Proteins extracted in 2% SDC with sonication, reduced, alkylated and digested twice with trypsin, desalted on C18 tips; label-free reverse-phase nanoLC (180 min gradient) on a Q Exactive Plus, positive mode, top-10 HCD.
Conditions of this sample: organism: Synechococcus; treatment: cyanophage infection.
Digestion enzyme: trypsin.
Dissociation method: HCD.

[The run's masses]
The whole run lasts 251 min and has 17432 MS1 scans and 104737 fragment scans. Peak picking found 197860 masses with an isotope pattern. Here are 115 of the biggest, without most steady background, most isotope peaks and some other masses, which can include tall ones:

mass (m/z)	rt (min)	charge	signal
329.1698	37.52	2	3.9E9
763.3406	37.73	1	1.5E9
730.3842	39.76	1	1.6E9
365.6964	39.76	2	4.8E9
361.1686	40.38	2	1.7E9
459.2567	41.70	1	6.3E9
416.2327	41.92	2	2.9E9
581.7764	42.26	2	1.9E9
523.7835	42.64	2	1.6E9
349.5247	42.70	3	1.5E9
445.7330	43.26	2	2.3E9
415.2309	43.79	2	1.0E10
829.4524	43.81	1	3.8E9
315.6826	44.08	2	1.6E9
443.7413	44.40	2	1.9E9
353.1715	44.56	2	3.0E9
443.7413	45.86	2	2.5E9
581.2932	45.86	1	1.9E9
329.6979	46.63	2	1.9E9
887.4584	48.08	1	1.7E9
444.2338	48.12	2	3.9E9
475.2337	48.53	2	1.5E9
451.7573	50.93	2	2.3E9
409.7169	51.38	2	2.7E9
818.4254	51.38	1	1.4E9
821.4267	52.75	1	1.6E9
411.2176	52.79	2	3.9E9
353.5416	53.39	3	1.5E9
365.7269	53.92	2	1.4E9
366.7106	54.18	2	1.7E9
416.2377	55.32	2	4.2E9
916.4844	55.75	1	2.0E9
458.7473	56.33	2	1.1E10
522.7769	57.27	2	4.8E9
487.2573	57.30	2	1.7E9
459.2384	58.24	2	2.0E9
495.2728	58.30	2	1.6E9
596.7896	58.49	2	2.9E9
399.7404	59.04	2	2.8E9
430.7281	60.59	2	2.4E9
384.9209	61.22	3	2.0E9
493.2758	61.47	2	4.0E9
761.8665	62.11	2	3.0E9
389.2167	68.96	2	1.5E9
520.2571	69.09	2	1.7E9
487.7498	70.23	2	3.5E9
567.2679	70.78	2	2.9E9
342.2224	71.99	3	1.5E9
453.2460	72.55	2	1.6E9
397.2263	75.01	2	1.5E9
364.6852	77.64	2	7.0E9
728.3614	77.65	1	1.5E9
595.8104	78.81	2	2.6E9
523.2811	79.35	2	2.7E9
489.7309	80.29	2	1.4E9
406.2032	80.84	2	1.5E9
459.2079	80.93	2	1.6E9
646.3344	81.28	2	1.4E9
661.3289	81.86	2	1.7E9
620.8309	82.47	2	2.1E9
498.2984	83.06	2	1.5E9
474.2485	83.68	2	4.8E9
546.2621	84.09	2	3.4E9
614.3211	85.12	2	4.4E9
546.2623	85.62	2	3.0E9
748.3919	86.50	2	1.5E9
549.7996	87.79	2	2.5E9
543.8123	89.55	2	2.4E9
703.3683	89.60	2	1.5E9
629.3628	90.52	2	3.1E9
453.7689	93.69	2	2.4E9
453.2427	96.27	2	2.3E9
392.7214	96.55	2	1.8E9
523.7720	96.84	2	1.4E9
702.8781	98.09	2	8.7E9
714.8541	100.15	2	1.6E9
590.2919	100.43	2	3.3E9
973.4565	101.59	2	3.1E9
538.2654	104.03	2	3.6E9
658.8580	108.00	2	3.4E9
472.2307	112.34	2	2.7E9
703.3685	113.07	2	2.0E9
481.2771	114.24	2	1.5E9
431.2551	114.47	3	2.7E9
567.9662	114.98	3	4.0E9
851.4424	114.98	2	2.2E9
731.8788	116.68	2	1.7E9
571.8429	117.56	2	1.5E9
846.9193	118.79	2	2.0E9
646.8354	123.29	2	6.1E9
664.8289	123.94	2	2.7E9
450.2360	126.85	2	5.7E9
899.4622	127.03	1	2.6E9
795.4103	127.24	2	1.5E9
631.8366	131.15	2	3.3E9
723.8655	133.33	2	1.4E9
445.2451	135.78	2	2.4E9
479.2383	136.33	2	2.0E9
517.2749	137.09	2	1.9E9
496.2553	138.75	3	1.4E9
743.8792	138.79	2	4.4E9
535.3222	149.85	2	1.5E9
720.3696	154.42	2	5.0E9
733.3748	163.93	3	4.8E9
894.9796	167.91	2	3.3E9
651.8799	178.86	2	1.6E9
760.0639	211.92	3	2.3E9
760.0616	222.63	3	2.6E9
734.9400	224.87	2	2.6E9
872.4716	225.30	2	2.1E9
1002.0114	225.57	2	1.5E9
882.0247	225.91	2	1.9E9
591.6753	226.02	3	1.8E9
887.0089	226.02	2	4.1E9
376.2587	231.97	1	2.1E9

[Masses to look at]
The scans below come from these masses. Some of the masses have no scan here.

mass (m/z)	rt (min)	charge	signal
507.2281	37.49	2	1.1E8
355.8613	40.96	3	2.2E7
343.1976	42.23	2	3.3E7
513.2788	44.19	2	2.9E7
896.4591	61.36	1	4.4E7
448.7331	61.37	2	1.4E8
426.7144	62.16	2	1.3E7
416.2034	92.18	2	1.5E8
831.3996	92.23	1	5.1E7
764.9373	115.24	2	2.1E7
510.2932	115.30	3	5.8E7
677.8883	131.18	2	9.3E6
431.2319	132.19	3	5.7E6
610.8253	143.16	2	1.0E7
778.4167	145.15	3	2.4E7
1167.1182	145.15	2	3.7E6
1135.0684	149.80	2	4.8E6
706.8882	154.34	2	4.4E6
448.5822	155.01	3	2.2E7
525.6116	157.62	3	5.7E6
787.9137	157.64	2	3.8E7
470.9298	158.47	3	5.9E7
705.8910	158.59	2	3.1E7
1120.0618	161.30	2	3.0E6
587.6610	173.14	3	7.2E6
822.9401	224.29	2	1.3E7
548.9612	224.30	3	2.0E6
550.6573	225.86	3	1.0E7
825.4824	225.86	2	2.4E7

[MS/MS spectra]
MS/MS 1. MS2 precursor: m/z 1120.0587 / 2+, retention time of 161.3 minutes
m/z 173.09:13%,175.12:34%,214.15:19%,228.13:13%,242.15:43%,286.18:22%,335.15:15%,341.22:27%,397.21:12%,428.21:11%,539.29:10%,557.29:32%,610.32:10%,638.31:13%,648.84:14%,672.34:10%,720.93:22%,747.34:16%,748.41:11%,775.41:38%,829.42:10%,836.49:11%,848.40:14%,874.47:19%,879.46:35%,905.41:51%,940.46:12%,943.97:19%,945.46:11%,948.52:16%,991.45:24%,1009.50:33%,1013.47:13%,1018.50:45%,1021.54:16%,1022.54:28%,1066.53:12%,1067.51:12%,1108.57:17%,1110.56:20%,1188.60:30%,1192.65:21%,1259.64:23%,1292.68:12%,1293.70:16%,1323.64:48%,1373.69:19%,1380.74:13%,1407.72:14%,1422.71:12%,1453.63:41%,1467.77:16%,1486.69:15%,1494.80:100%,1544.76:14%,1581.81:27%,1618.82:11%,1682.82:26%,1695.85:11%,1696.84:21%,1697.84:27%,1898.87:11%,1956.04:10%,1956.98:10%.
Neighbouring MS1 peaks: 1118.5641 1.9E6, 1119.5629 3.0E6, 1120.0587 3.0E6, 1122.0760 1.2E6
Fragment ions: 175.12 [y1]; 214.15 [a2]; 242.15 [b2]; 341.22 [b3]; 539.29 [b5-H2O]; 557.29 [b5]; 1259.64 [y12-CH4SO]; 1323.64 [y12]; 1422.71 [y13-CH4SO]; 1486.69 [y13]; 1618.82 [y15-CH4SO]; 1682.82 [y15]
Proposed peptides: {"[Carbamidomethyl]-IAVTDPVYPVYVDSNVM[Oxidation]AGR": "35%"}

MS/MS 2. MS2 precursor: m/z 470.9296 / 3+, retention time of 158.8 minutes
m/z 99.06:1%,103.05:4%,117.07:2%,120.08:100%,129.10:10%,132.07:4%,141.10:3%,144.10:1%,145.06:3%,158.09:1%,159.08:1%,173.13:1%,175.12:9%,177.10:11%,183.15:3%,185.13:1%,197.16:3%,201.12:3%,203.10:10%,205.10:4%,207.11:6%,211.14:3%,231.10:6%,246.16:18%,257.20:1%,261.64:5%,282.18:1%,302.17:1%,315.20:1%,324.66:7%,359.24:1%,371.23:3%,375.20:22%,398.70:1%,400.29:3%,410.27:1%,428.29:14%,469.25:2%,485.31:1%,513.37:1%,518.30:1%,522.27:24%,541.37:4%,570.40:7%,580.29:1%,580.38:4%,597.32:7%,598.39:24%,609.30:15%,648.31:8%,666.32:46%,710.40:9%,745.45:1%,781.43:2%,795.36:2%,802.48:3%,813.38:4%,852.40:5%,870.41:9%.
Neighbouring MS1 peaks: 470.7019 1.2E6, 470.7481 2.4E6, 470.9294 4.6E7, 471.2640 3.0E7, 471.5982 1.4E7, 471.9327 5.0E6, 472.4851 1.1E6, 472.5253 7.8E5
Fragment ions: 117.07 [int(GS-CO)]; 120.08 [imm(F)]; 145.06 [int(GS)]; 158.09 [y1-NH3]; 173.13 [int(VT-CO)]; 175.12 [y1]; 177.10 [int(GF-CO)]; 201.12 [int(VT)]; 205.10 [int(GF)]; 211.14 [b2-NH3]; 246.16 [y2]; 261.64 [y4 2+]; 324.66 [y6-H2O 2+]; 371.23 [int(TLVG)]; 375.20 [y3]; 513.37 [a5]; 522.27 [y4]; 541.37 [b5]; 570.40 [a6]; 580.38 [b6-H2O]; 598.39 [b6]; 609.30 [y5]; 648.31 [y6-H2O]; 666.32 [y6]; 745.45 [b7]; 802.48 [b8]; 813.38 [y7]; 852.40 [y8-H2O]; 870.41 [y8]
Proposed peptides: {"KVTLVGFGSFEAR": "98%"}

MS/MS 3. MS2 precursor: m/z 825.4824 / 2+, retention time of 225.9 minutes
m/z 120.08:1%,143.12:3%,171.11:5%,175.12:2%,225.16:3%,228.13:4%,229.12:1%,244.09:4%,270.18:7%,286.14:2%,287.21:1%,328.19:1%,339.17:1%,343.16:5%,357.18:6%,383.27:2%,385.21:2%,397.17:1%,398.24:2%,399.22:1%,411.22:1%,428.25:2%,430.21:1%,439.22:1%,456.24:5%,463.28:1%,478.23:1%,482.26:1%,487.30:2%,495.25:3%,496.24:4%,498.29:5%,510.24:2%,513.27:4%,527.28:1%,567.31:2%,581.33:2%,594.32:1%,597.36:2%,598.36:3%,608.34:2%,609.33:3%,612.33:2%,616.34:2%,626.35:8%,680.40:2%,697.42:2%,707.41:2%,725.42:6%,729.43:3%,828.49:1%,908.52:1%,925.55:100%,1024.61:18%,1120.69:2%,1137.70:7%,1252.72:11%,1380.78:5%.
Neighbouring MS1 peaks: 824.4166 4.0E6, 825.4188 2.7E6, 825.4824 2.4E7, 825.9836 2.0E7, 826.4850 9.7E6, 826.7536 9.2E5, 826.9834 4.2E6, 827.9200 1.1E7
Fragment ions: 143.12 [a2]; 171.11 [b2]; 175.12 [y1]; 228.13 [int(VQ)]; 229.12 [int(DL)]; 244.09 [int(QD)]; 270.18 [b3]; 328.19 [int(DLV)]; 343.16 [int(VQD)]; 357.18 [int(QDL)]; 398.24 [b4]; 456.24 [int(LVQD)]; 463.28 [y8 2+]; 487.30 [y4]; 495.25 [b5-H2O]; 496.24 [b5-NH3]; 513.27 [b5]; 567.31 [int(PVLEQ)]; 598.36 [a6]; 608.34 [b6-H2O]; 609.33 [b6-NH3]; 616.34 [y5]; 626.35 [b6]; 680.40 [int(PVLEQI)]; 697.42 [a7]; 707.41 [b7-H2O]; 725.42 [b7]; 729.43 [y6]; 828.49 [y7]; 908.52 [y8-NH3]; 925.55 [y8]; 1024.61 [y9]; 1137.70 [y10]; 1252.72 [y11]; 1380.78 [y12]
Proposed peptides: {"GLVQDLVPVLEQIAR": "99%"}

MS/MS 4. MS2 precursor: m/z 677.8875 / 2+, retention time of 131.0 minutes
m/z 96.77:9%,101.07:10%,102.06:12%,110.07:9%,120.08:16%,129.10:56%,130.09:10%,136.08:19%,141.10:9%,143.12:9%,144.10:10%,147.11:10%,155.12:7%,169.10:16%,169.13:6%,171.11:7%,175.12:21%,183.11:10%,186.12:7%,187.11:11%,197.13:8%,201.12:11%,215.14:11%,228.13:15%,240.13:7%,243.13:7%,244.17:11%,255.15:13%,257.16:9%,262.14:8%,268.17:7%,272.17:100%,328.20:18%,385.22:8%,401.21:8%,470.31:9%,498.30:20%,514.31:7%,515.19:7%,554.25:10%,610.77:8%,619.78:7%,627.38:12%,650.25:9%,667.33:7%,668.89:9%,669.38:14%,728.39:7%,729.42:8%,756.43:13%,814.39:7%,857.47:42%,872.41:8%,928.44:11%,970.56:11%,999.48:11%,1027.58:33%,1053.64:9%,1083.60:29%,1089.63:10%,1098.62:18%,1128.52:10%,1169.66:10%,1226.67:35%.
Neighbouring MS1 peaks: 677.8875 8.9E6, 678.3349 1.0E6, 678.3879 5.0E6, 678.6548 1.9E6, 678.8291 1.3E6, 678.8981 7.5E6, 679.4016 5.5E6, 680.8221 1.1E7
Fragment ions: 102.06 [imm(E)]; 143.12 [int(GI-CO)]; 169.10 [b2-NH3]; 171.11 [int(GI)]; 175.12 [y1]; 186.12 [b2]; 197.13 [int(IT-H2O)]; 215.14 [int(IT)]; 240.13 [b3-NH3]; 243.13 [int(EL)]; 255.15 [y2-NH3]; 257.16 [b3]; 272.17 [y2]; 328.20 [b4]; 385.22 [b5]; 401.21 [y3]; 470.31 [a6]; 498.30 [b6]; 514.31 [y4]; 627.38 [y5]; 668.89 [parent-H2O 2+]; 669.38 [parent-NH3 2+]; 728.39 [b8]; 756.43 [y6]; 857.47 [y7]; 970.56 [y8]; 1027.58 [y9]; 1083.60 [b11]; 1098.62 [y10]; 1169.66 [y11]; 1226.67 [y12]
Proposed peptides: {"KGAAGITELLEPR": "99%"}

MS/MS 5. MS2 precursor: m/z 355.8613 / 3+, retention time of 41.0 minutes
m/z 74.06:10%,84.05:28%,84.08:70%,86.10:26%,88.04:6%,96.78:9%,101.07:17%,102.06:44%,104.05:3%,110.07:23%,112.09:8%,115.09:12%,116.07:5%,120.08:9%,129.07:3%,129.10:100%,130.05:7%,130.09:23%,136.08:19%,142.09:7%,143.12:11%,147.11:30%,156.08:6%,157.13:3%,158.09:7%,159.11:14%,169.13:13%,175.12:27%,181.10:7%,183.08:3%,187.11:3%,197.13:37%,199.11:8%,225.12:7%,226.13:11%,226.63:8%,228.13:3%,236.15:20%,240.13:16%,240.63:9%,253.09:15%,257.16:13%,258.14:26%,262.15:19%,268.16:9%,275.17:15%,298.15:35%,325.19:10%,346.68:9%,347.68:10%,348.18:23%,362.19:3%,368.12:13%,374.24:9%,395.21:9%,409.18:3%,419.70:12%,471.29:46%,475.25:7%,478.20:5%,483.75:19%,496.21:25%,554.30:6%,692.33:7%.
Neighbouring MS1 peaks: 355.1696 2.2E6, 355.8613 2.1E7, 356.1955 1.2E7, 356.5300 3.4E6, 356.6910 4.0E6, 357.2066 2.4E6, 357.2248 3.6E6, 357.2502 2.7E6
Fragment ions: 74.06 [y1 2+]; 84.05 [imm(Q-NH3)]; 84.08 [imm(K-NH3)]; 88.04 [imm(D)]; 101.07 [imm(Q)]; 110.07 [imm(H)]; 129.10 [y1-H2O]; 130.09 [y1-NH3]; 147.11 [y1]; 236.15 [y4 2+]; 240.63 [b4 2+]; 257.16 [y2-H2O]; 258.14 [y2-NH3]; 275.17 [y2]; 298.15 [b5 2+]; 325.19 [b3-H2O]; 346.68 [b6 2+]; 362.19 [y6 2+]; 368.12 [int(DHD)]; 374.24 [y3]; 419.70 [y7 2+]; 471.29 [y4]; 483.75 [y8 2+]; 496.21 [int(KDHD)]; 692.33 [b6]
Proposed peptides: {"VKDHDPVQK": "99%"}

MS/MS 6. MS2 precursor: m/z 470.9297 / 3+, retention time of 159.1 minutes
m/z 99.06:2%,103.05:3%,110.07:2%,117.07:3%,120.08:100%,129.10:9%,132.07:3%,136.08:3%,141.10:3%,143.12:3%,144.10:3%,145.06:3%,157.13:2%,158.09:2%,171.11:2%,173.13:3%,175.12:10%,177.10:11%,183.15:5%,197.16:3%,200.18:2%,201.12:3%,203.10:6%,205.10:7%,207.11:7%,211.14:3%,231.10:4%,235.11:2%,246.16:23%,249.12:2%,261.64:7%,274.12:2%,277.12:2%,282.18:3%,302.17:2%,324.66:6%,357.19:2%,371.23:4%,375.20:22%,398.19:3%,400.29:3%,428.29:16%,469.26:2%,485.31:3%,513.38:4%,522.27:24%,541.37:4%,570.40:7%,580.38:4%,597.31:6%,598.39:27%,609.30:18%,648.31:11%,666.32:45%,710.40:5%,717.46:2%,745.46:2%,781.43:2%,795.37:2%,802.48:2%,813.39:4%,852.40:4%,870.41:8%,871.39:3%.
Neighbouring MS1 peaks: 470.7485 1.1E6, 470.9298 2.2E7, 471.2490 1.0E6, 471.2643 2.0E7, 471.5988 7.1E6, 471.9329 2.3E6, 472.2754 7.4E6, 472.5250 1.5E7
The same precursor as scan 2 and at about the same time. Recurring here: that scan's y2, y3, y4, y4 2+, y5, y6, y7 and y8.
Fragment ions: 117.07 [int(GS-CO)]; 120.08 [imm(F)]; 145.06 [int(GS)]; 158.09 [y1-NH3]; 173.13 [int(VT-CO)]; 175.12 [y1]; 177.10 [int(GF-CO)]; 200.18 [a2]; 201.12 [int(VT)]; 205.10 [int(GF)]; 207.11 [int(SF-CO)]; 211.14 [b2-NH3]; 235.11 [int(SF)]; 246.16 [y2]; 249.12 [int(FE-CO)]; 261.64 [y4 2+]; 277.12 [int(FE)]; 324.66 [y6-H2O 2+]; 357.19 [y3-H2O]; 371.23 [int(TLVG)]; 375.20 [y3]; 398.19 [y7-H2O 2+]; 513.38 [a5]; 522.27 [y4]; 541.37 [b5]; 570.40 [a6]; 580.38 [b6-H2O]; 598.39 [b6]; 609.30 [y5]; 648.31 [y6-H2O]; 666.32 [y6]; 717.46 [a7]; 745.46 [b7]; 795.37 [y7-H2O]; 802.48 [b8]; 813.39 [y7]; 852.40 [y8-H2O]; 870.41 [y8]
Proposed peptides: {"KVTLVGFGSFEAR": "99%"}

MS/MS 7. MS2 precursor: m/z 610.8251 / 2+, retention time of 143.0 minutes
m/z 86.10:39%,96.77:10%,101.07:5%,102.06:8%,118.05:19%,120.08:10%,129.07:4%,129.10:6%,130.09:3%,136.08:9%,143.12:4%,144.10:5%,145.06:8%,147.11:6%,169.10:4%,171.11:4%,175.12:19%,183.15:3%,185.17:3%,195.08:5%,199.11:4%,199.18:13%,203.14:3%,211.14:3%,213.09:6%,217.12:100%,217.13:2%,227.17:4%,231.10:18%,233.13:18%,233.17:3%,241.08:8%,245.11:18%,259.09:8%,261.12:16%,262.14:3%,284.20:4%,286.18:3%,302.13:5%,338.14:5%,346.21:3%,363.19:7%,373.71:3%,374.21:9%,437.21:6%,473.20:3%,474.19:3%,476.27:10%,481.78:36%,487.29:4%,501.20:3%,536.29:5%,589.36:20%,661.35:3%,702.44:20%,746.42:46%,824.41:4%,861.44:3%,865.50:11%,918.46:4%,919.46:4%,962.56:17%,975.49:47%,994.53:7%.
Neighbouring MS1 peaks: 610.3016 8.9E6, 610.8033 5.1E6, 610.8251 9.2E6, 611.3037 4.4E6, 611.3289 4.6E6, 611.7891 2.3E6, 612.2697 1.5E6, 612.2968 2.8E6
Fragment ions: 86.10 [imm(L/I)]; 102.06 [a1]; 129.10 [y1-H2O]; 130.09 [y1-NH3]; 136.08 [imm(Y)]; 147.11 [y1]; 231.10 [a2]; 241.08 [b2-H2O]; 245.11 [y2-NH3]; 259.09 [b2]; 262.14 [y2]; 286.18 [y5-H2O 2+]; 338.14 [b3-H2O]; 363.19 [y3]; 374.21 [int(PYI)]; 476.27 [y4]; 481.78 [y8 2+]; 487.29 [int(PYIL)]; 501.20 [b4-H2O]; 589.36 [y5]; 702.44 [y6]; 865.50 [y7]; 962.56 [y8]
Proposed peptides: {"EEPYILLTDK": "99%"}

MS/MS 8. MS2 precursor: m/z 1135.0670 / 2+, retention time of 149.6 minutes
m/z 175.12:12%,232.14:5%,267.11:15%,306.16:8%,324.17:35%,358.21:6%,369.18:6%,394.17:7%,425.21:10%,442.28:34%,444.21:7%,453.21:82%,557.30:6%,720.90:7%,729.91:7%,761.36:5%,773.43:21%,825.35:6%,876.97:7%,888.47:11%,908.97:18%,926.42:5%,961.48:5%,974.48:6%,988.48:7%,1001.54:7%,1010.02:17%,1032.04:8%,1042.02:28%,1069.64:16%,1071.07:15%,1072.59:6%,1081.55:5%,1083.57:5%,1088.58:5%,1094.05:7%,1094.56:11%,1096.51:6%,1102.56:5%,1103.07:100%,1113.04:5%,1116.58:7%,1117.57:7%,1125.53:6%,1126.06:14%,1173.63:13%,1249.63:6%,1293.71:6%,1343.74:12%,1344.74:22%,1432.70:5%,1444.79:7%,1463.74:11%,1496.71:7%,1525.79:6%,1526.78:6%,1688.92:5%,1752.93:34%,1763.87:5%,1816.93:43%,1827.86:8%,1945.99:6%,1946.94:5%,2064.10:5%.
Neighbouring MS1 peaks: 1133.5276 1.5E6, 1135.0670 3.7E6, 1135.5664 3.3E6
Fragment ions: 175.12 [y1]; 232.14 [y2]; 267.11 [int(HE)]; 306.16 [b3-H2O]; 324.17 [b3]; 425.21 [a4]; 442.28 [y4]; 453.21 [b4]; 761.36 [b7-CH4SO]; 773.43 [y7]; 825.35 [b7]; 876.97 [y17-CH4SO 2+]; 888.47 [y8]; 908.97 [y17 2+]; 1001.54 [y9]; 1010.02 [y19-CH4SO 2+]; 1042.02 [y19 2+]; 1072.59 [y10]; 1096.51 [b10]; 1103.07 [parent-CH4SO 2+]; 1126.06 [parent-H2O 2+]; 1173.63 [y11]; 1343.74 [y13]; 1432.70 [b14-CH4SO]; 1444.79 [y14]; 1496.71 [b14]; 1752.93 [y17-CH4SO]; 1763.87 [b17-CH4SO]; 1816.93 [y17]; 1827.86 [b17]
Proposed peptides: {"SVHEPM[Oxidation]QTGITAIDAM[Oxidation]IPIGR": "99%"}

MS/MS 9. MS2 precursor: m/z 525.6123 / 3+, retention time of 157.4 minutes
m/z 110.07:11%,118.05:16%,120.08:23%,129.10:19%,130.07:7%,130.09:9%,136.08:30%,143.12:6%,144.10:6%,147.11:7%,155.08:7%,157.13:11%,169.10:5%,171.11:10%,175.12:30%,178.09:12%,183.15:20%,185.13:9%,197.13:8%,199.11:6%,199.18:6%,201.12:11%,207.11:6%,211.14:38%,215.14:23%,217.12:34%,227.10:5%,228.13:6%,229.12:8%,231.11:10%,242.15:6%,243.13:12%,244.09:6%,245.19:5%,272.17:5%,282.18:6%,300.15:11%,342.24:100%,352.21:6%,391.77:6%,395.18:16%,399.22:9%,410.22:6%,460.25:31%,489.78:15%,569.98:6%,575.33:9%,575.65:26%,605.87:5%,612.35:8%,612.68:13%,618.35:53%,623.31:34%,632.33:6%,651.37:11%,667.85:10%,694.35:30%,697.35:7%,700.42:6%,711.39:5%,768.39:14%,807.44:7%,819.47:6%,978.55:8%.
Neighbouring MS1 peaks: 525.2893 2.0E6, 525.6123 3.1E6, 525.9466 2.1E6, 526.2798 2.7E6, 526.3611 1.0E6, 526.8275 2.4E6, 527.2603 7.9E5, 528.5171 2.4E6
Fragment ions: 136.08 [imm(Y)]; 175.12 [y1]; 228.13 [b2]; 460.25 [y4]; 623.31 [y5]; 694.35 [y6]; 697.35 [b7]; 768.39 [b8]; 807.44 [y7]
Proposed peptides: {"INEPTAAALAYGLDR": "99%"}

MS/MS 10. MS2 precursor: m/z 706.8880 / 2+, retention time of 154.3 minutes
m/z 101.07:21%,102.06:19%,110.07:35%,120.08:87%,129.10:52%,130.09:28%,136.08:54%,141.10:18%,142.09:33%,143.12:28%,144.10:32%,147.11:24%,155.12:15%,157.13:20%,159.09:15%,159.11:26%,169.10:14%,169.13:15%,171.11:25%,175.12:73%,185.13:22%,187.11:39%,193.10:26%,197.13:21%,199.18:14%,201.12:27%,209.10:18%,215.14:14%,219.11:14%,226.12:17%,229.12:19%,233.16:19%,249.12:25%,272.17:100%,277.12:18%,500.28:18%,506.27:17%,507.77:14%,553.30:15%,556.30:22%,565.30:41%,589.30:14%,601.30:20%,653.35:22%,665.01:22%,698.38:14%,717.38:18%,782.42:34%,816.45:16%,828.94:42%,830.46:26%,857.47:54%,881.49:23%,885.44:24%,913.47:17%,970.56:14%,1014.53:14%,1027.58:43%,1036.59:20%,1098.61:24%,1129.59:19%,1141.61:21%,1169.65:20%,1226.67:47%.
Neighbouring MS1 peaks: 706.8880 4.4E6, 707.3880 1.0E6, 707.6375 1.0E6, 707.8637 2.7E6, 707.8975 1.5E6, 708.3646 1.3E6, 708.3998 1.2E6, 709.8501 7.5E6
Compared with scan 4, this peptide measures about 58.00 Da heavier. The peaks in common include that scan's y1, y2, y7, y8, y9, y10, y11 and y12. Moved by the same mass: scan 4's b6 to 556.30, b11 to 1141.61.
Fragment ions: 102.06 [imm(E)]; 159.11 [a1]; 175.12 [y1]; 226.12 [b2-H2O]; 272.17 [y2]; 556.30 [b6]; 698.38 [parent-NH3 2+]; 857.47 [y7]; 970.56 [y8]; 1027.58 [y9]; 1098.61 [y10]; 1141.61 [b11]; 1169.65 [y11]; 1226.67 [y12]
Proposed peptides: {"K[Carboxymethyl]GAAGITELLEPR": "75%"}

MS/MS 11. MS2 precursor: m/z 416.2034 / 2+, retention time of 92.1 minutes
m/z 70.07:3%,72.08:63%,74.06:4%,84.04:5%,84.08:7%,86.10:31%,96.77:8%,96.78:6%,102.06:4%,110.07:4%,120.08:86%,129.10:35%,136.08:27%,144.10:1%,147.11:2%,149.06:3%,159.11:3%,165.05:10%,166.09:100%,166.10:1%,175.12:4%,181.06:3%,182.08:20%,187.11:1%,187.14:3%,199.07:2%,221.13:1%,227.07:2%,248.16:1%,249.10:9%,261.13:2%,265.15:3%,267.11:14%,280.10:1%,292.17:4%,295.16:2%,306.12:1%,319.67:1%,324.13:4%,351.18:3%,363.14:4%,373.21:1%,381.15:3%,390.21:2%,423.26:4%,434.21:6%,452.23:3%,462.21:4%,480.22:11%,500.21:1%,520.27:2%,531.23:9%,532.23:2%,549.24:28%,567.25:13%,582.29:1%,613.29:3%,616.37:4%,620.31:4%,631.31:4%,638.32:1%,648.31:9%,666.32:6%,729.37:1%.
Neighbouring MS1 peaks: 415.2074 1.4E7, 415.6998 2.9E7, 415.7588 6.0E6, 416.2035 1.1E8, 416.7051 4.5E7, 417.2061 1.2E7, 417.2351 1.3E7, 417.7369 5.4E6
Fragment ions: 72.08 [imm(V)]; 84.04 [imm(E-H2O)]; 102.06 [a1]; 110.07 [imm(H)]; 120.08 [imm(F)]; 159.11 [int(VS-CO)]; 166.09 [y1]; 187.11 [int(VS)]; 249.10 [b2-H2O]; 265.15 [y2]; 267.11 [b2]; 306.12 [b3-H2O]; 324.13 [b3]; 351.18 [int(HGGV)]; 363.14 [b4-H2O]; 381.15 [b4]; 452.23 [a5]; 462.21 [b5-H2O]; 480.22 [b5]; 549.24 [b6-H2O]; 567.25 [b6]; 638.32 [a7]; 648.31 [b7-H2O]; 666.32 [b7]
Proposed peptides: {"EHGGVSVF": "99%"}

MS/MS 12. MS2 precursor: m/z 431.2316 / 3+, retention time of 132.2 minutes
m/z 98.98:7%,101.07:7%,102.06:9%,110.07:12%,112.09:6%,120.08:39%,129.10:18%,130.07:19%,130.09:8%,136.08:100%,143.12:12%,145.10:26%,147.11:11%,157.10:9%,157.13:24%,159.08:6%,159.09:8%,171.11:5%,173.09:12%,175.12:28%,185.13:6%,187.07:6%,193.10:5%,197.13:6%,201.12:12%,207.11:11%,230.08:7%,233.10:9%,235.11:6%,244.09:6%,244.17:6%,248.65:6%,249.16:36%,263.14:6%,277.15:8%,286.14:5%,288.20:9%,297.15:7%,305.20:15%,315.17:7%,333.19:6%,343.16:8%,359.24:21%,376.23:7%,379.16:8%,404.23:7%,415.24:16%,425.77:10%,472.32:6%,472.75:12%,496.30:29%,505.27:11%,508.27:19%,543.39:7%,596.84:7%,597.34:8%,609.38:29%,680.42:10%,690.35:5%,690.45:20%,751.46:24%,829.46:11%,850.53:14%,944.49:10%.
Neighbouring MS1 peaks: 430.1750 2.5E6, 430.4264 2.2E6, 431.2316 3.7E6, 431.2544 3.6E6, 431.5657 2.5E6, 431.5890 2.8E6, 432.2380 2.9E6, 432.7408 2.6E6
Fragment ions: 110.07 [imm(H)]; 112.09 [imm(R-NH3)]; 136.08 [imm(Y)]; 157.13 [int(AL-CO)]; 159.08 [int(AD-CO)]; 175.12 [y1]; 185.13 [int(AL)]; 187.07 [int(AD)]; 207.11 [int(YA-CO)]; 235.11 [int(YA)]; 244.09 [int(ADG)]; 248.65 [y4 2+]; 249.16 [a2]; 277.15 [b2]; 288.20 [y2]; 305.20 [y5 2+]; 359.24 [y3]; 415.24 [y7 2+]; 472.75 [y8 2+]; 496.30 [y4]; 508.27 [y9 2+]; 609.38 [y5]; 829.46 [y7]; 944.49 [y8]
Proposed peptides: {"LYADGYIHALR": "50%", "IYADGYLHALR": "50%"}
The sequence fits with Ile and with Leu.

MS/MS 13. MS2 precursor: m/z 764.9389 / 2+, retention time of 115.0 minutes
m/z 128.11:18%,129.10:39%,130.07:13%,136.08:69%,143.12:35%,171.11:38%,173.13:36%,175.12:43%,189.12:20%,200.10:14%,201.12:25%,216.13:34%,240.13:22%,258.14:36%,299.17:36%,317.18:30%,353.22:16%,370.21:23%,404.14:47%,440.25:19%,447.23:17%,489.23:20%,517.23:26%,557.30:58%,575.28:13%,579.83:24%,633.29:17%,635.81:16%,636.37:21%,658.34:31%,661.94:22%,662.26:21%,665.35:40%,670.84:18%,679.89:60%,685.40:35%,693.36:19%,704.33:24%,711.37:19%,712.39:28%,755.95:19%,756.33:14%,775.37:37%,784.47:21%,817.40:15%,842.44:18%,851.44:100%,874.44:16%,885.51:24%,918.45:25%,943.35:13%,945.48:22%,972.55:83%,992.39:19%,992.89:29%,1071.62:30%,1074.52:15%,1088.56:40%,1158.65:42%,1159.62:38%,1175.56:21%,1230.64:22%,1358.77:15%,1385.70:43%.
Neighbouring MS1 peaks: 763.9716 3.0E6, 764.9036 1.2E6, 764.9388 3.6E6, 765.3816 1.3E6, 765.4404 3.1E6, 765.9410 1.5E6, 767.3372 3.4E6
Fragment ions: 143.12 [a2]; 171.11 [b2]; 175.12 [y1]; 240.13 [b3-H2O]; 258.14 [b3]; 353.22 [b4-H2O]; 440.25 [b5-H2O]; 557.30 [y5]; 579.83 [y11 2+]; 636.37 [y12 2+]; 679.89 [y13 2+]; 685.40 [y6]; 784.47 [y7]; 885.51 [y8]; 1071.62 [y10]; 1158.65 [y11]; 1358.77 [y13]
Proposed peptides: {"AVSLSVSTVKPLGDR": "99%"}

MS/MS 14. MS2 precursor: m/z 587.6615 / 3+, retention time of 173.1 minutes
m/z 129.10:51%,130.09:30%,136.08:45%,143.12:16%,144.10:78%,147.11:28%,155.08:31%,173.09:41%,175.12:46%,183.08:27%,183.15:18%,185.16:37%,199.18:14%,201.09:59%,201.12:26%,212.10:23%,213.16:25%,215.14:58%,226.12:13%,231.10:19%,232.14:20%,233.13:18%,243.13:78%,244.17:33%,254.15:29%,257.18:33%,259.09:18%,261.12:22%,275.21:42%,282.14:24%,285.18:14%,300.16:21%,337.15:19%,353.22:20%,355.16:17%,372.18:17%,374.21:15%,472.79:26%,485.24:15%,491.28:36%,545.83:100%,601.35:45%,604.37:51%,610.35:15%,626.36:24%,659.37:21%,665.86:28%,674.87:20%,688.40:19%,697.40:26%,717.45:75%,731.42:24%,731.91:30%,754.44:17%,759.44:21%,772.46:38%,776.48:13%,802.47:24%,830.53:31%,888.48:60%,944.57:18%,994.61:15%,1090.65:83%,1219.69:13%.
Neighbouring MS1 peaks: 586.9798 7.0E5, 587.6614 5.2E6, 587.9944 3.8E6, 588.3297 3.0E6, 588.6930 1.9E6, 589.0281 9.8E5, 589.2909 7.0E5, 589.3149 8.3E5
Fragment ions: 129.10 [y1-H2O]; 130.09 [y1-NH3]; 136.08 [imm(Y)]; 147.11 [y1]; 173.09 [a2]; 183.08 [b2-H2O]; 185.16 [int(VL-CO)]; 201.09 [b2]; 213.16 [int(VL)]; 215.14 [int(LT)]; 231.10 [int(EE-CO)]; 233.13 [int(PY-CO)]; 243.13 [int(LE)]; 259.09 [int(EE)]; 261.12 [int(PY)]; 275.21 [y2]; 282.14 [b3-H2O]; 300.16 [b3]; 372.18 [int(LEE)]; 374.21 [int(PYI)]; 491.28 [y4]; 545.83 [y9 2+]; 601.35 [y10-H2O 2+]; 604.37 [y5]; 610.35 [y10 2+]; 665.86 [y11-H2O 2+]; 674.87 [y11 2+]; 717.45 [y6]; 731.42 [y12 2+]; 731.91 [y12 2+ 13C]; 830.53 [y7]; 1090.65 [y9]; 1219.69 [y10]
Proposed peptides: {"EAVLEEPYILLTDKK": "99%"}

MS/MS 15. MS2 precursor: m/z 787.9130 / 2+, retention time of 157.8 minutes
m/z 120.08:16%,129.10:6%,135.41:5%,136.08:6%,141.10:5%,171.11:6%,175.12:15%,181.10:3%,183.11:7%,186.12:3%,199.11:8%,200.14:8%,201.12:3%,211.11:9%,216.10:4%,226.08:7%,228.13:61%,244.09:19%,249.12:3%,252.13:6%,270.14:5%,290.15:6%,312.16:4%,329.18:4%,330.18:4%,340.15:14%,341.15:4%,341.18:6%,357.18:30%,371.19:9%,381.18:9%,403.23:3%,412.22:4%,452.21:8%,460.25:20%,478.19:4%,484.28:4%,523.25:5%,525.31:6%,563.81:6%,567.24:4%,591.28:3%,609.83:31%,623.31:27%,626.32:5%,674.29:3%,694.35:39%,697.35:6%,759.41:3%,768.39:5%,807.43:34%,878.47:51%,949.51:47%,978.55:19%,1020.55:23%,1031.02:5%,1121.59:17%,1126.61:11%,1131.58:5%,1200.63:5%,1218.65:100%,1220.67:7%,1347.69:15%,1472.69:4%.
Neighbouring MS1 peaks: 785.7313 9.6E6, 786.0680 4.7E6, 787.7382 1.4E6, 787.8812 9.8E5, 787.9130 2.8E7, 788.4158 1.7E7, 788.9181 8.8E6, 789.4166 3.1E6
The same neutral mass as scan 9, at another charge and at about the same time. The peaks in common include that scan's b2, b7, b8, y1, y4, y5, y6 and y7.
Fragment ions: 136.08 [imm(Y)]; 171.11 [int(GL)]; 175.12 [y1]; 181.10 [int(PT-H2O)]; 199.11 [int(PT)]; 200.14 [a2]; 211.11 [b2-NH3]; 216.10 [int(NE-CO)]; 226.08 [int(NE-H2O)]; 228.13 [b2]; 244.09 [int(NE)]; 252.13 [int(PTA-H2O)]; 270.14 [int(PTA)]; 290.15 [y2]; 329.18 [a3]; 340.15 [b3-NH3]; 341.15 [int(NEP)]; 341.18 [int(PTAA)]; 357.18 [b3]; 403.23 [y3]; 412.22 [int(PTAAA)]; 460.25 [y4]; 525.31 [int(PTAAAL)]; 609.83 [y12 2+]; 623.31 [y5]; 626.32 [b6]; 694.35 [y6]; 697.35 [b7]; 768.39 [b8]; 807.43 [y7]; 878.47 [y8]; 949.51 [y9]; 1020.55 [y10]; 1121.59 [y11]; 1200.63 [y12-H2O]; 1218.65 [y12]; 1347.69 [y13]
Proposed peptides: {"INEPTAAALAYGLDR": "99%"}

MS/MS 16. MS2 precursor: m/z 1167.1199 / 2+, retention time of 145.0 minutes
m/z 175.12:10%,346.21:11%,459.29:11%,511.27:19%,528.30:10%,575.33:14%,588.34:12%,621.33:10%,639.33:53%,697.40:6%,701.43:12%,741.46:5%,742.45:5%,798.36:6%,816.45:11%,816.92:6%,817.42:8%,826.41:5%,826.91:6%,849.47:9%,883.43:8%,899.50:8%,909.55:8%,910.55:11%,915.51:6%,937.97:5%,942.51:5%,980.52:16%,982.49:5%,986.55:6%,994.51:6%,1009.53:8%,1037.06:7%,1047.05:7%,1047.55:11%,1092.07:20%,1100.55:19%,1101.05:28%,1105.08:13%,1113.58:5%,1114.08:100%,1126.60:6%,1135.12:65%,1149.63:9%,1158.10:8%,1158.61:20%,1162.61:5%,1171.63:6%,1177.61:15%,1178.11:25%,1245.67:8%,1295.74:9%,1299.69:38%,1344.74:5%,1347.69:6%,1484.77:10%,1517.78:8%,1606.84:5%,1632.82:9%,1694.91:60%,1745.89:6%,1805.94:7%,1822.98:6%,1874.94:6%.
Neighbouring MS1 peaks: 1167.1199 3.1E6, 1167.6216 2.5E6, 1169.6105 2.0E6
Fragment ions: 346.21 [y3]; 459.29 [y4]; 511.27 [b4]; 575.33 [b5-CH4SO]; 588.34 [y5]; 639.33 [b5]; 701.43 [y6]; 816.45 [y7]; 816.92 [b16 2+]; 817.42 [b16 2+ 13C]; 849.47 [b7]; 899.50 [b9-CH4SO]; 915.51 [y8]; 937.97 [b18 2+]; 980.52 [y19 2+]; 986.55 [y9]; 994.51 [b19 2+]; 1037.06 [y20 2+]; 1135.12 [parent-CH4SO 2+]; 1158.10 [parent-H2O 2+]; 1158.61 [parent-NH3 2+]; 1162.61 [b11]; 1171.63 [y11]; 1299.69 [y12]; 1347.69 [b13]; 1484.77 [y15]; 1517.78 [b15]; 1632.82 [b16]; 1694.91 [y17]; 1745.89 [b17]; 1805.94 [y18-NH3]; 1822.98 [y18]; 1874.94 [b18]
Proposed peptides: {"IM[Oxidation]IHQPLGGAQGQAVDIEIQAK": "99%"}

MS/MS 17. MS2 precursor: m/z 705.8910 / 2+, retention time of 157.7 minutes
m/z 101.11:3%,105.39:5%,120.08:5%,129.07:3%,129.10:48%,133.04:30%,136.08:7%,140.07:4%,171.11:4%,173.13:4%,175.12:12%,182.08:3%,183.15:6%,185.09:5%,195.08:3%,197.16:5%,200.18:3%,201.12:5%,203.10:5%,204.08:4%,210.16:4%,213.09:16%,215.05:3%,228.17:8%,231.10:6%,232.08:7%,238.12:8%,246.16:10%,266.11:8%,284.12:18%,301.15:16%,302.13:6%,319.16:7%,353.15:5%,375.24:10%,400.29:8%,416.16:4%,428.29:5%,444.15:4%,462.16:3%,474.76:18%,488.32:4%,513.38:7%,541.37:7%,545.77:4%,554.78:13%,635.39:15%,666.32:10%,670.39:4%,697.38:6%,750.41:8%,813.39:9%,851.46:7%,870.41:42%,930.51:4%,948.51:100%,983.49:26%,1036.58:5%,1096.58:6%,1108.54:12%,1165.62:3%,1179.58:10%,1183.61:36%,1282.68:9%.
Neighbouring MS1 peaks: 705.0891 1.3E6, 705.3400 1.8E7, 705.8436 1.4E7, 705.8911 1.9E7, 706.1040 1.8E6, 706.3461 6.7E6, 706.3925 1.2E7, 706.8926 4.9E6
The same neutral mass as scan 6, in a different charge state. The peaks in common include that scan's b5, y1, y2, y6, y7 and y8.
Fragment ions: 101.11 [a1]; 120.08 [imm(F)]; 175.12 [y1]; 200.18 [a2]; 210.16 [b2-H2O]; 228.17 [b2]; 246.16 [y2]; 513.38 [a5]; 541.37 [b5]; 666.32 [y6]; 697.38 [parent-NH3 2+]; 813.39 [y7]; 870.41 [y8]; 1036.58 [b10]; 1165.62 [b11]; 1183.61 [y11]; 1282.68 [y12]
Proposed peptides: {"KVTLVGFGSFEAR": "85%", "KVTVLGFGSFEAR": "15%"}
The peaks leave doubt about the order of one residue pair.

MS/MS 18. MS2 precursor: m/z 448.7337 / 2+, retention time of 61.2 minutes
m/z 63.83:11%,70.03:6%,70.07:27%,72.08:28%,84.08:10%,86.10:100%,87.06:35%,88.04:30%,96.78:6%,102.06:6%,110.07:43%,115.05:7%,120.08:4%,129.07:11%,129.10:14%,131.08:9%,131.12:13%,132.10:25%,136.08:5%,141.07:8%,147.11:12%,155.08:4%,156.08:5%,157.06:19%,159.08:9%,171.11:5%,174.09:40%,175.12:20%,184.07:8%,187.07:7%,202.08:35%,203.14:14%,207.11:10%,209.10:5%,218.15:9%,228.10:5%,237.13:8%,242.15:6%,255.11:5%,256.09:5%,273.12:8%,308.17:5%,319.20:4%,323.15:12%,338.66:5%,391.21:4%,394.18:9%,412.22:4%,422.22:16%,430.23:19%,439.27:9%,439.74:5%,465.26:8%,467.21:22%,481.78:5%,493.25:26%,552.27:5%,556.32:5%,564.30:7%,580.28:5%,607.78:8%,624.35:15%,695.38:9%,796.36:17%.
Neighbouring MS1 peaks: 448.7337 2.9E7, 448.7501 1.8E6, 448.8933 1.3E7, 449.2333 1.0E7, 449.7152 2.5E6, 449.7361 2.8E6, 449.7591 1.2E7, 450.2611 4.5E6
Fragment ions: 84.08 [imm(K-NH3)]; 87.06 [a1]; 129.10 [y1-H2O]; 136.08 [imm(Y)]; 147.11 [y1]; 174.09 [a2]; 184.07 [b2-H2O]; 202.08 [b2]; 255.11 [b3-H2O]; 256.09 [b3-NH3]; 273.12 [b3]; 624.35 [y4]; 695.38 [y5]
Proposed peptides: {"NSAYKWK": "99%"}

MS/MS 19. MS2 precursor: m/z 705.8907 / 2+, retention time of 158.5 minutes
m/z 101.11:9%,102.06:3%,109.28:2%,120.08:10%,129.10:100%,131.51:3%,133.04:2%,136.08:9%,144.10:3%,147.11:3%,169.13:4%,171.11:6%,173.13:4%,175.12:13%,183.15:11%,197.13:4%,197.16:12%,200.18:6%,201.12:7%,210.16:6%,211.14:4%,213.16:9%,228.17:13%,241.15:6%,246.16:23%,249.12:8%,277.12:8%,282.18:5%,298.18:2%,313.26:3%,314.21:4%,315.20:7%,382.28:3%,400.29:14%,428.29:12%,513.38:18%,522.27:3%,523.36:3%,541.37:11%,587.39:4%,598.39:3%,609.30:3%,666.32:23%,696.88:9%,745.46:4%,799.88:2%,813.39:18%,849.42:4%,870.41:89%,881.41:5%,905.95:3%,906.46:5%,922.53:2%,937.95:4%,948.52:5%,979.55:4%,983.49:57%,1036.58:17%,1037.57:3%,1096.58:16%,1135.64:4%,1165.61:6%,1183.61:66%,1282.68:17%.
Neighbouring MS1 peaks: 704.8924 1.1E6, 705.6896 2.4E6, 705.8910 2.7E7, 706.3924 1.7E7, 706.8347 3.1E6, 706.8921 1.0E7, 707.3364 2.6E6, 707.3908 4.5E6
Same neutral mass as scan 2, at another charge and at about the same time. The peaks in common include that scan's b7, y1, y2, y4, y5, y6, y7 and y8.
Fragment ions: 101.11 [a1]; 102.06 [imm(E)]; 120.08 [imm(F)]; 173.13 [int(VT-CO)]; 175.12 [y1]; 200.18 [a2]; 201.12 [int(VT)]; 210.16 [b2-H2O]; 211.14 [b2-NH3]; 213.16 [int(LV)]; 228.17 [b2]; 246.16 [y2]; 249.12 [int(FE-CO)]; 277.12 [int(FE)]; 314.21 [int(VTL)]; 513.38 [a5]; 522.27 [y4]; 523.36 [b5-H2O]; 541.37 [b5]; 598.39 [b6]; 609.30 [y5]; 666.32 [y6]; 696.88 [parent-H2O 2+]; 745.46 [b7]; 813.39 [y7]; 870.41 [y8]; 1036.58 [b10]; 1037.57 [b10 13C]; 1183.61 [y11]; 1282.68 [y12]
Proposed peptides: {"KVTLVGFGSFEAR": "60%", "KVTVLGFGSFEAR": "35%"}
The peaks leave doubt about the order of one residue pair.

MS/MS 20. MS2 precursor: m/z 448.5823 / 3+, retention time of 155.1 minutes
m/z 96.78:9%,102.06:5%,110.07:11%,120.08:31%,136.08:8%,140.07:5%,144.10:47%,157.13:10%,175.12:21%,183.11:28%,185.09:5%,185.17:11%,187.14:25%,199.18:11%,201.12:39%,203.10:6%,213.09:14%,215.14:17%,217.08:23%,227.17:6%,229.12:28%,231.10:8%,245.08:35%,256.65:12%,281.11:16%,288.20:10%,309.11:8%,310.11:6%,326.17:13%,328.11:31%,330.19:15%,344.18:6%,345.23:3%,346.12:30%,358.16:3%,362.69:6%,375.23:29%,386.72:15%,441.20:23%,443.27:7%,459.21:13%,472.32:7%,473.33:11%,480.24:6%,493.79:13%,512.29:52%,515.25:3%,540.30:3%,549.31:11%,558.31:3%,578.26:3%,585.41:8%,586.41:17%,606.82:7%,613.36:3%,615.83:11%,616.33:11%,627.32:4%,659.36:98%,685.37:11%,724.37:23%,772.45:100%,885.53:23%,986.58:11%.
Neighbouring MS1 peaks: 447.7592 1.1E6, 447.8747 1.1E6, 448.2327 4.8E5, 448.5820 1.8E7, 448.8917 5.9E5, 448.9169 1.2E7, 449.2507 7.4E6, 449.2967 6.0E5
Fragment ions: 102.06 [imm(E)]; 110.07 [imm(H)]; 120.08 [imm(F)]; 175.12 [y1]; 187.14 [int(TI-CO)]; 199.18 [int(II-CO)]; 201.12 [a2]; 203.10 [int(ET-CO)]; 213.09 [int(ET-H2O)]; 215.14 [int(TI)]; 217.08 [int(DE-CO)]; 227.17 [int(II)]; 229.12 [b2]; 231.10 [int(ET)]; 245.08 [int(DE)]; 256.65 [y4 2+]; 288.20 [y2]; 326.17 [int(ETI-H2O)]; 328.11 [int(DET-H2O)]; 330.19 [y5 2+]; 344.18 [int(ETI)]; 346.12 [int(DET)]; 358.16 [b3]; 375.23 [y3]; 386.72 [y6 2+]; 441.20 [b4-H2O]; 443.27 [y7 2+]; 459.21 [b4]; 493.79 [y8 2+]; 512.29 [y4]; 549.31 [y9-H2O 2+]; 558.31 [y9 2+]; 606.82 [y10-H2O 2+]; 615.83 [y10 2+]; 616.33 [y10 2+ 13C]; 659.36 [y5]; 685.37 [b6]; 772.45 [y6]; 885.53 [y7]; 986.58 [y8]
Proposed peptides: {"LDETIIFHSLR": "99%"}

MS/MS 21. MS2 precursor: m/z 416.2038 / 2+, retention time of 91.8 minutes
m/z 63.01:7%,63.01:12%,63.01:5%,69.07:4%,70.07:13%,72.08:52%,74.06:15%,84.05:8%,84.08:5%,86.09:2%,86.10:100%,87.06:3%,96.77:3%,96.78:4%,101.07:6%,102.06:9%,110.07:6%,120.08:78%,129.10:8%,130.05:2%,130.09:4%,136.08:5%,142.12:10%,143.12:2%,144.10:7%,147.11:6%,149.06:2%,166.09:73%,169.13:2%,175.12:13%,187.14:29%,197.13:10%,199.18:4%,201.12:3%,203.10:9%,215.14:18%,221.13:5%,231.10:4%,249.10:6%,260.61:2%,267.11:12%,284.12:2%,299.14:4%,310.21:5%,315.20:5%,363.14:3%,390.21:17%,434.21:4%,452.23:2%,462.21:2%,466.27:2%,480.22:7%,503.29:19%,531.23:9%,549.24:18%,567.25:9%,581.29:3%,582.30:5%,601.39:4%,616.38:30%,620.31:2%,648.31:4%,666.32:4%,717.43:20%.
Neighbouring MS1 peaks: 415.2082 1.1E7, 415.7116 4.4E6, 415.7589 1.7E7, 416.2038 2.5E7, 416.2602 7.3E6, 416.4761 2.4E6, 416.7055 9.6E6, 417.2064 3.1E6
The same precursor as scan 11 and at about the same time. Shared peaks include scan 11's b2, b5, b6, b7 and y1.
Fragment ions: 72.08 [imm(V)]; 84.05 [imm(E-H2O)]; 102.06 [a1]; 110.07 [imm(H)]; 120.08 [imm(F)]; 166.09 [y1]; 249.10 [b2-H2O]; 267.11 [b2]; 363.14 [b4-H2O]; 452.23 [a5]; 462.21 [b5-H2O]; 480.22 [b5]; 549.24 [b6-H2O]; 567.25 [b6]; 648.31 [b7-H2O]; 666.32 [b7]
Proposed peptides: {"EHGGVSVF": "99%"}

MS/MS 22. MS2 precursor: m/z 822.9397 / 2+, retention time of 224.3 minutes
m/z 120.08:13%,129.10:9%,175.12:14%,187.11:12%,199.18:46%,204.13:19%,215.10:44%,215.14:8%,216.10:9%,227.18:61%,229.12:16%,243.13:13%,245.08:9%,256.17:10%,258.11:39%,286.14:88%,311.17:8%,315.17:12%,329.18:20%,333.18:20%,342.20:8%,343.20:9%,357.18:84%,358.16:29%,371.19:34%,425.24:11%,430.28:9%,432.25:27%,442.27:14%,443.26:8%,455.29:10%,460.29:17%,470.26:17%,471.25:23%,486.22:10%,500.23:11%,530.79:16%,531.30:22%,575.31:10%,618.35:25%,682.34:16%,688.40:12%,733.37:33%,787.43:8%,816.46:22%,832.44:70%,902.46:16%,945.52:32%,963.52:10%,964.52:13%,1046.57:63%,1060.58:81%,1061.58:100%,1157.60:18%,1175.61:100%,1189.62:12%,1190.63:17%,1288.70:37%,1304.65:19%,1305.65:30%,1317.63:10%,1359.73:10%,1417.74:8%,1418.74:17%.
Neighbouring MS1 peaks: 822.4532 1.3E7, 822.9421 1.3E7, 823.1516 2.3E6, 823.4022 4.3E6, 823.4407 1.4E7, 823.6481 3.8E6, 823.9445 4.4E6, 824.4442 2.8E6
Fragment ions: 129.10 [y1-H2O]; 187.11 [a2]; 199.18 [int(II-CO)]; 204.13 [y2]; 215.10 [b2]; 215.14 [int(TI)]; 227.18 [int(II)]; 229.12 [int(ID)]; 256.17 [int(AAI)]; 258.11 [int(DAA)]; 286.14 [b3]; 315.17 [y3-H2O]; 329.18 [a4]; 333.18 [y3]; 342.20 [int(IID)]; 357.18 [b4]; 371.19 [int(DAAI)]; 432.25 [y4]; 442.27 [a5]; 443.26 [int(IDTI)]; 470.26 [b5]; 530.79 [y10 2+]; 618.35 [y6]; 733.37 [y7]; 1157.60 [y11-H2O]; 1175.61 [y11]; 1288.70 [y12]; 1359.73 [y13]
Proposed peptides: {"VDAAIDTIIDSVVEGK": "99%"}

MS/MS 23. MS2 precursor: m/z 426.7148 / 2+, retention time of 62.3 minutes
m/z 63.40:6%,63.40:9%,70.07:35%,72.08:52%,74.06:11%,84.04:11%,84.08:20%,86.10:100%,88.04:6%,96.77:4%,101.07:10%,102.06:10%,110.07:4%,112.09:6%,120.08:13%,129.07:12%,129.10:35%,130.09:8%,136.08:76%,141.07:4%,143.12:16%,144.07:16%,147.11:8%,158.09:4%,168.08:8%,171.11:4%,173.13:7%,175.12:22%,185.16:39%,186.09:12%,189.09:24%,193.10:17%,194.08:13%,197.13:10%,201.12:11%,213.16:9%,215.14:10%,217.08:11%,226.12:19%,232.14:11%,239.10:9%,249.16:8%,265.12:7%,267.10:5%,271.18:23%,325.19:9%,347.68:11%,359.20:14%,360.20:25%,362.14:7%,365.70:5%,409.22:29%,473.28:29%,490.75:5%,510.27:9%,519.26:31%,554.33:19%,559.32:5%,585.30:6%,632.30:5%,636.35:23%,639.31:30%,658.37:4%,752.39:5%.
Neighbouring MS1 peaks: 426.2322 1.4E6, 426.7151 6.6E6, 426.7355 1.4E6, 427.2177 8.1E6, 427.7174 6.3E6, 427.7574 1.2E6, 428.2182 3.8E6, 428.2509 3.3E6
Fragment ions: 84.04 [imm(E-H2O)]; 86.10 [imm(L/I)]; 101.07 [imm(Q)]; 102.06 [a1]; 112.09 [imm(R-NH3)]; 136.08 [imm(Y)]; 158.09 [y1-NH3]; 175.12 [y1]; 189.09 [a2]; 217.08 [b2]; 232.14 [y2]; 360.20 [y3]; 362.14 [b3-H2O]; 473.28 [y4]; 636.35 [y5]
Proposed peptides: {"ESYLQGR": "99%"}

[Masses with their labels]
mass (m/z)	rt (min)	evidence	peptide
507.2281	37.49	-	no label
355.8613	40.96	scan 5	VKDHDPVQK
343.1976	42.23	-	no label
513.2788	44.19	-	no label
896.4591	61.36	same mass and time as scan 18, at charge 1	NSAYKWK
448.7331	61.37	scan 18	NSAYKWK
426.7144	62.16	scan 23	ESYLQGR
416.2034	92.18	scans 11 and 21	EHGGVSVF
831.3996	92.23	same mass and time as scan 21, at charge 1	EHGGVSVF
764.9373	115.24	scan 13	AVSLSVSTVKPLGDR
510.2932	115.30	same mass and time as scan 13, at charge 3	AVSLSVSTVKPLGDR
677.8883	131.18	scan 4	KGAAGITELLEPR
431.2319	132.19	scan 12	LYADGYIHALR (I or L uncertain)
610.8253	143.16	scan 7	EEPYILLTDK
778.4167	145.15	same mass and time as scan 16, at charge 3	IM[Oxidation]IHQPLGGAQGQAVDIEIQAK
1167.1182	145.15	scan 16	IM[Oxidation]IHQPLGGAQGQAVDIEIQAK
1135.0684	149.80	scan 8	SVHEPM[Oxidation]QTGITAIDAM[Oxidation]IPIGR
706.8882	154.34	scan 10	K[Carboxymethyl]GAAGITELLEPR (uncertain)
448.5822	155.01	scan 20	LDETIIFHSLR
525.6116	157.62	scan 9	INEPTAAALAYGLDR
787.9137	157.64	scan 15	INEPTAAALAYGLDR
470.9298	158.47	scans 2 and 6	KVTLVGFGSFEAR
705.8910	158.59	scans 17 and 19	KVTLVGFGSFEAR
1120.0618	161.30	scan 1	[Carbamidomethyl]-IAVTDPVYPVYVDSNVM[Oxidation]AGR (only a guess)
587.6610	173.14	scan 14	EAVLEEPYILLTDKK
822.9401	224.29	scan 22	VDAAIDTIIDSVVEGK
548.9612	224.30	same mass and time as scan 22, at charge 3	VDAAIDTIIDSVVEGK
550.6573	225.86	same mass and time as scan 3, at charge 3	GLVQDLVPVLEQIAR
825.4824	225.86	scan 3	GLVQDLVPVLEQIAR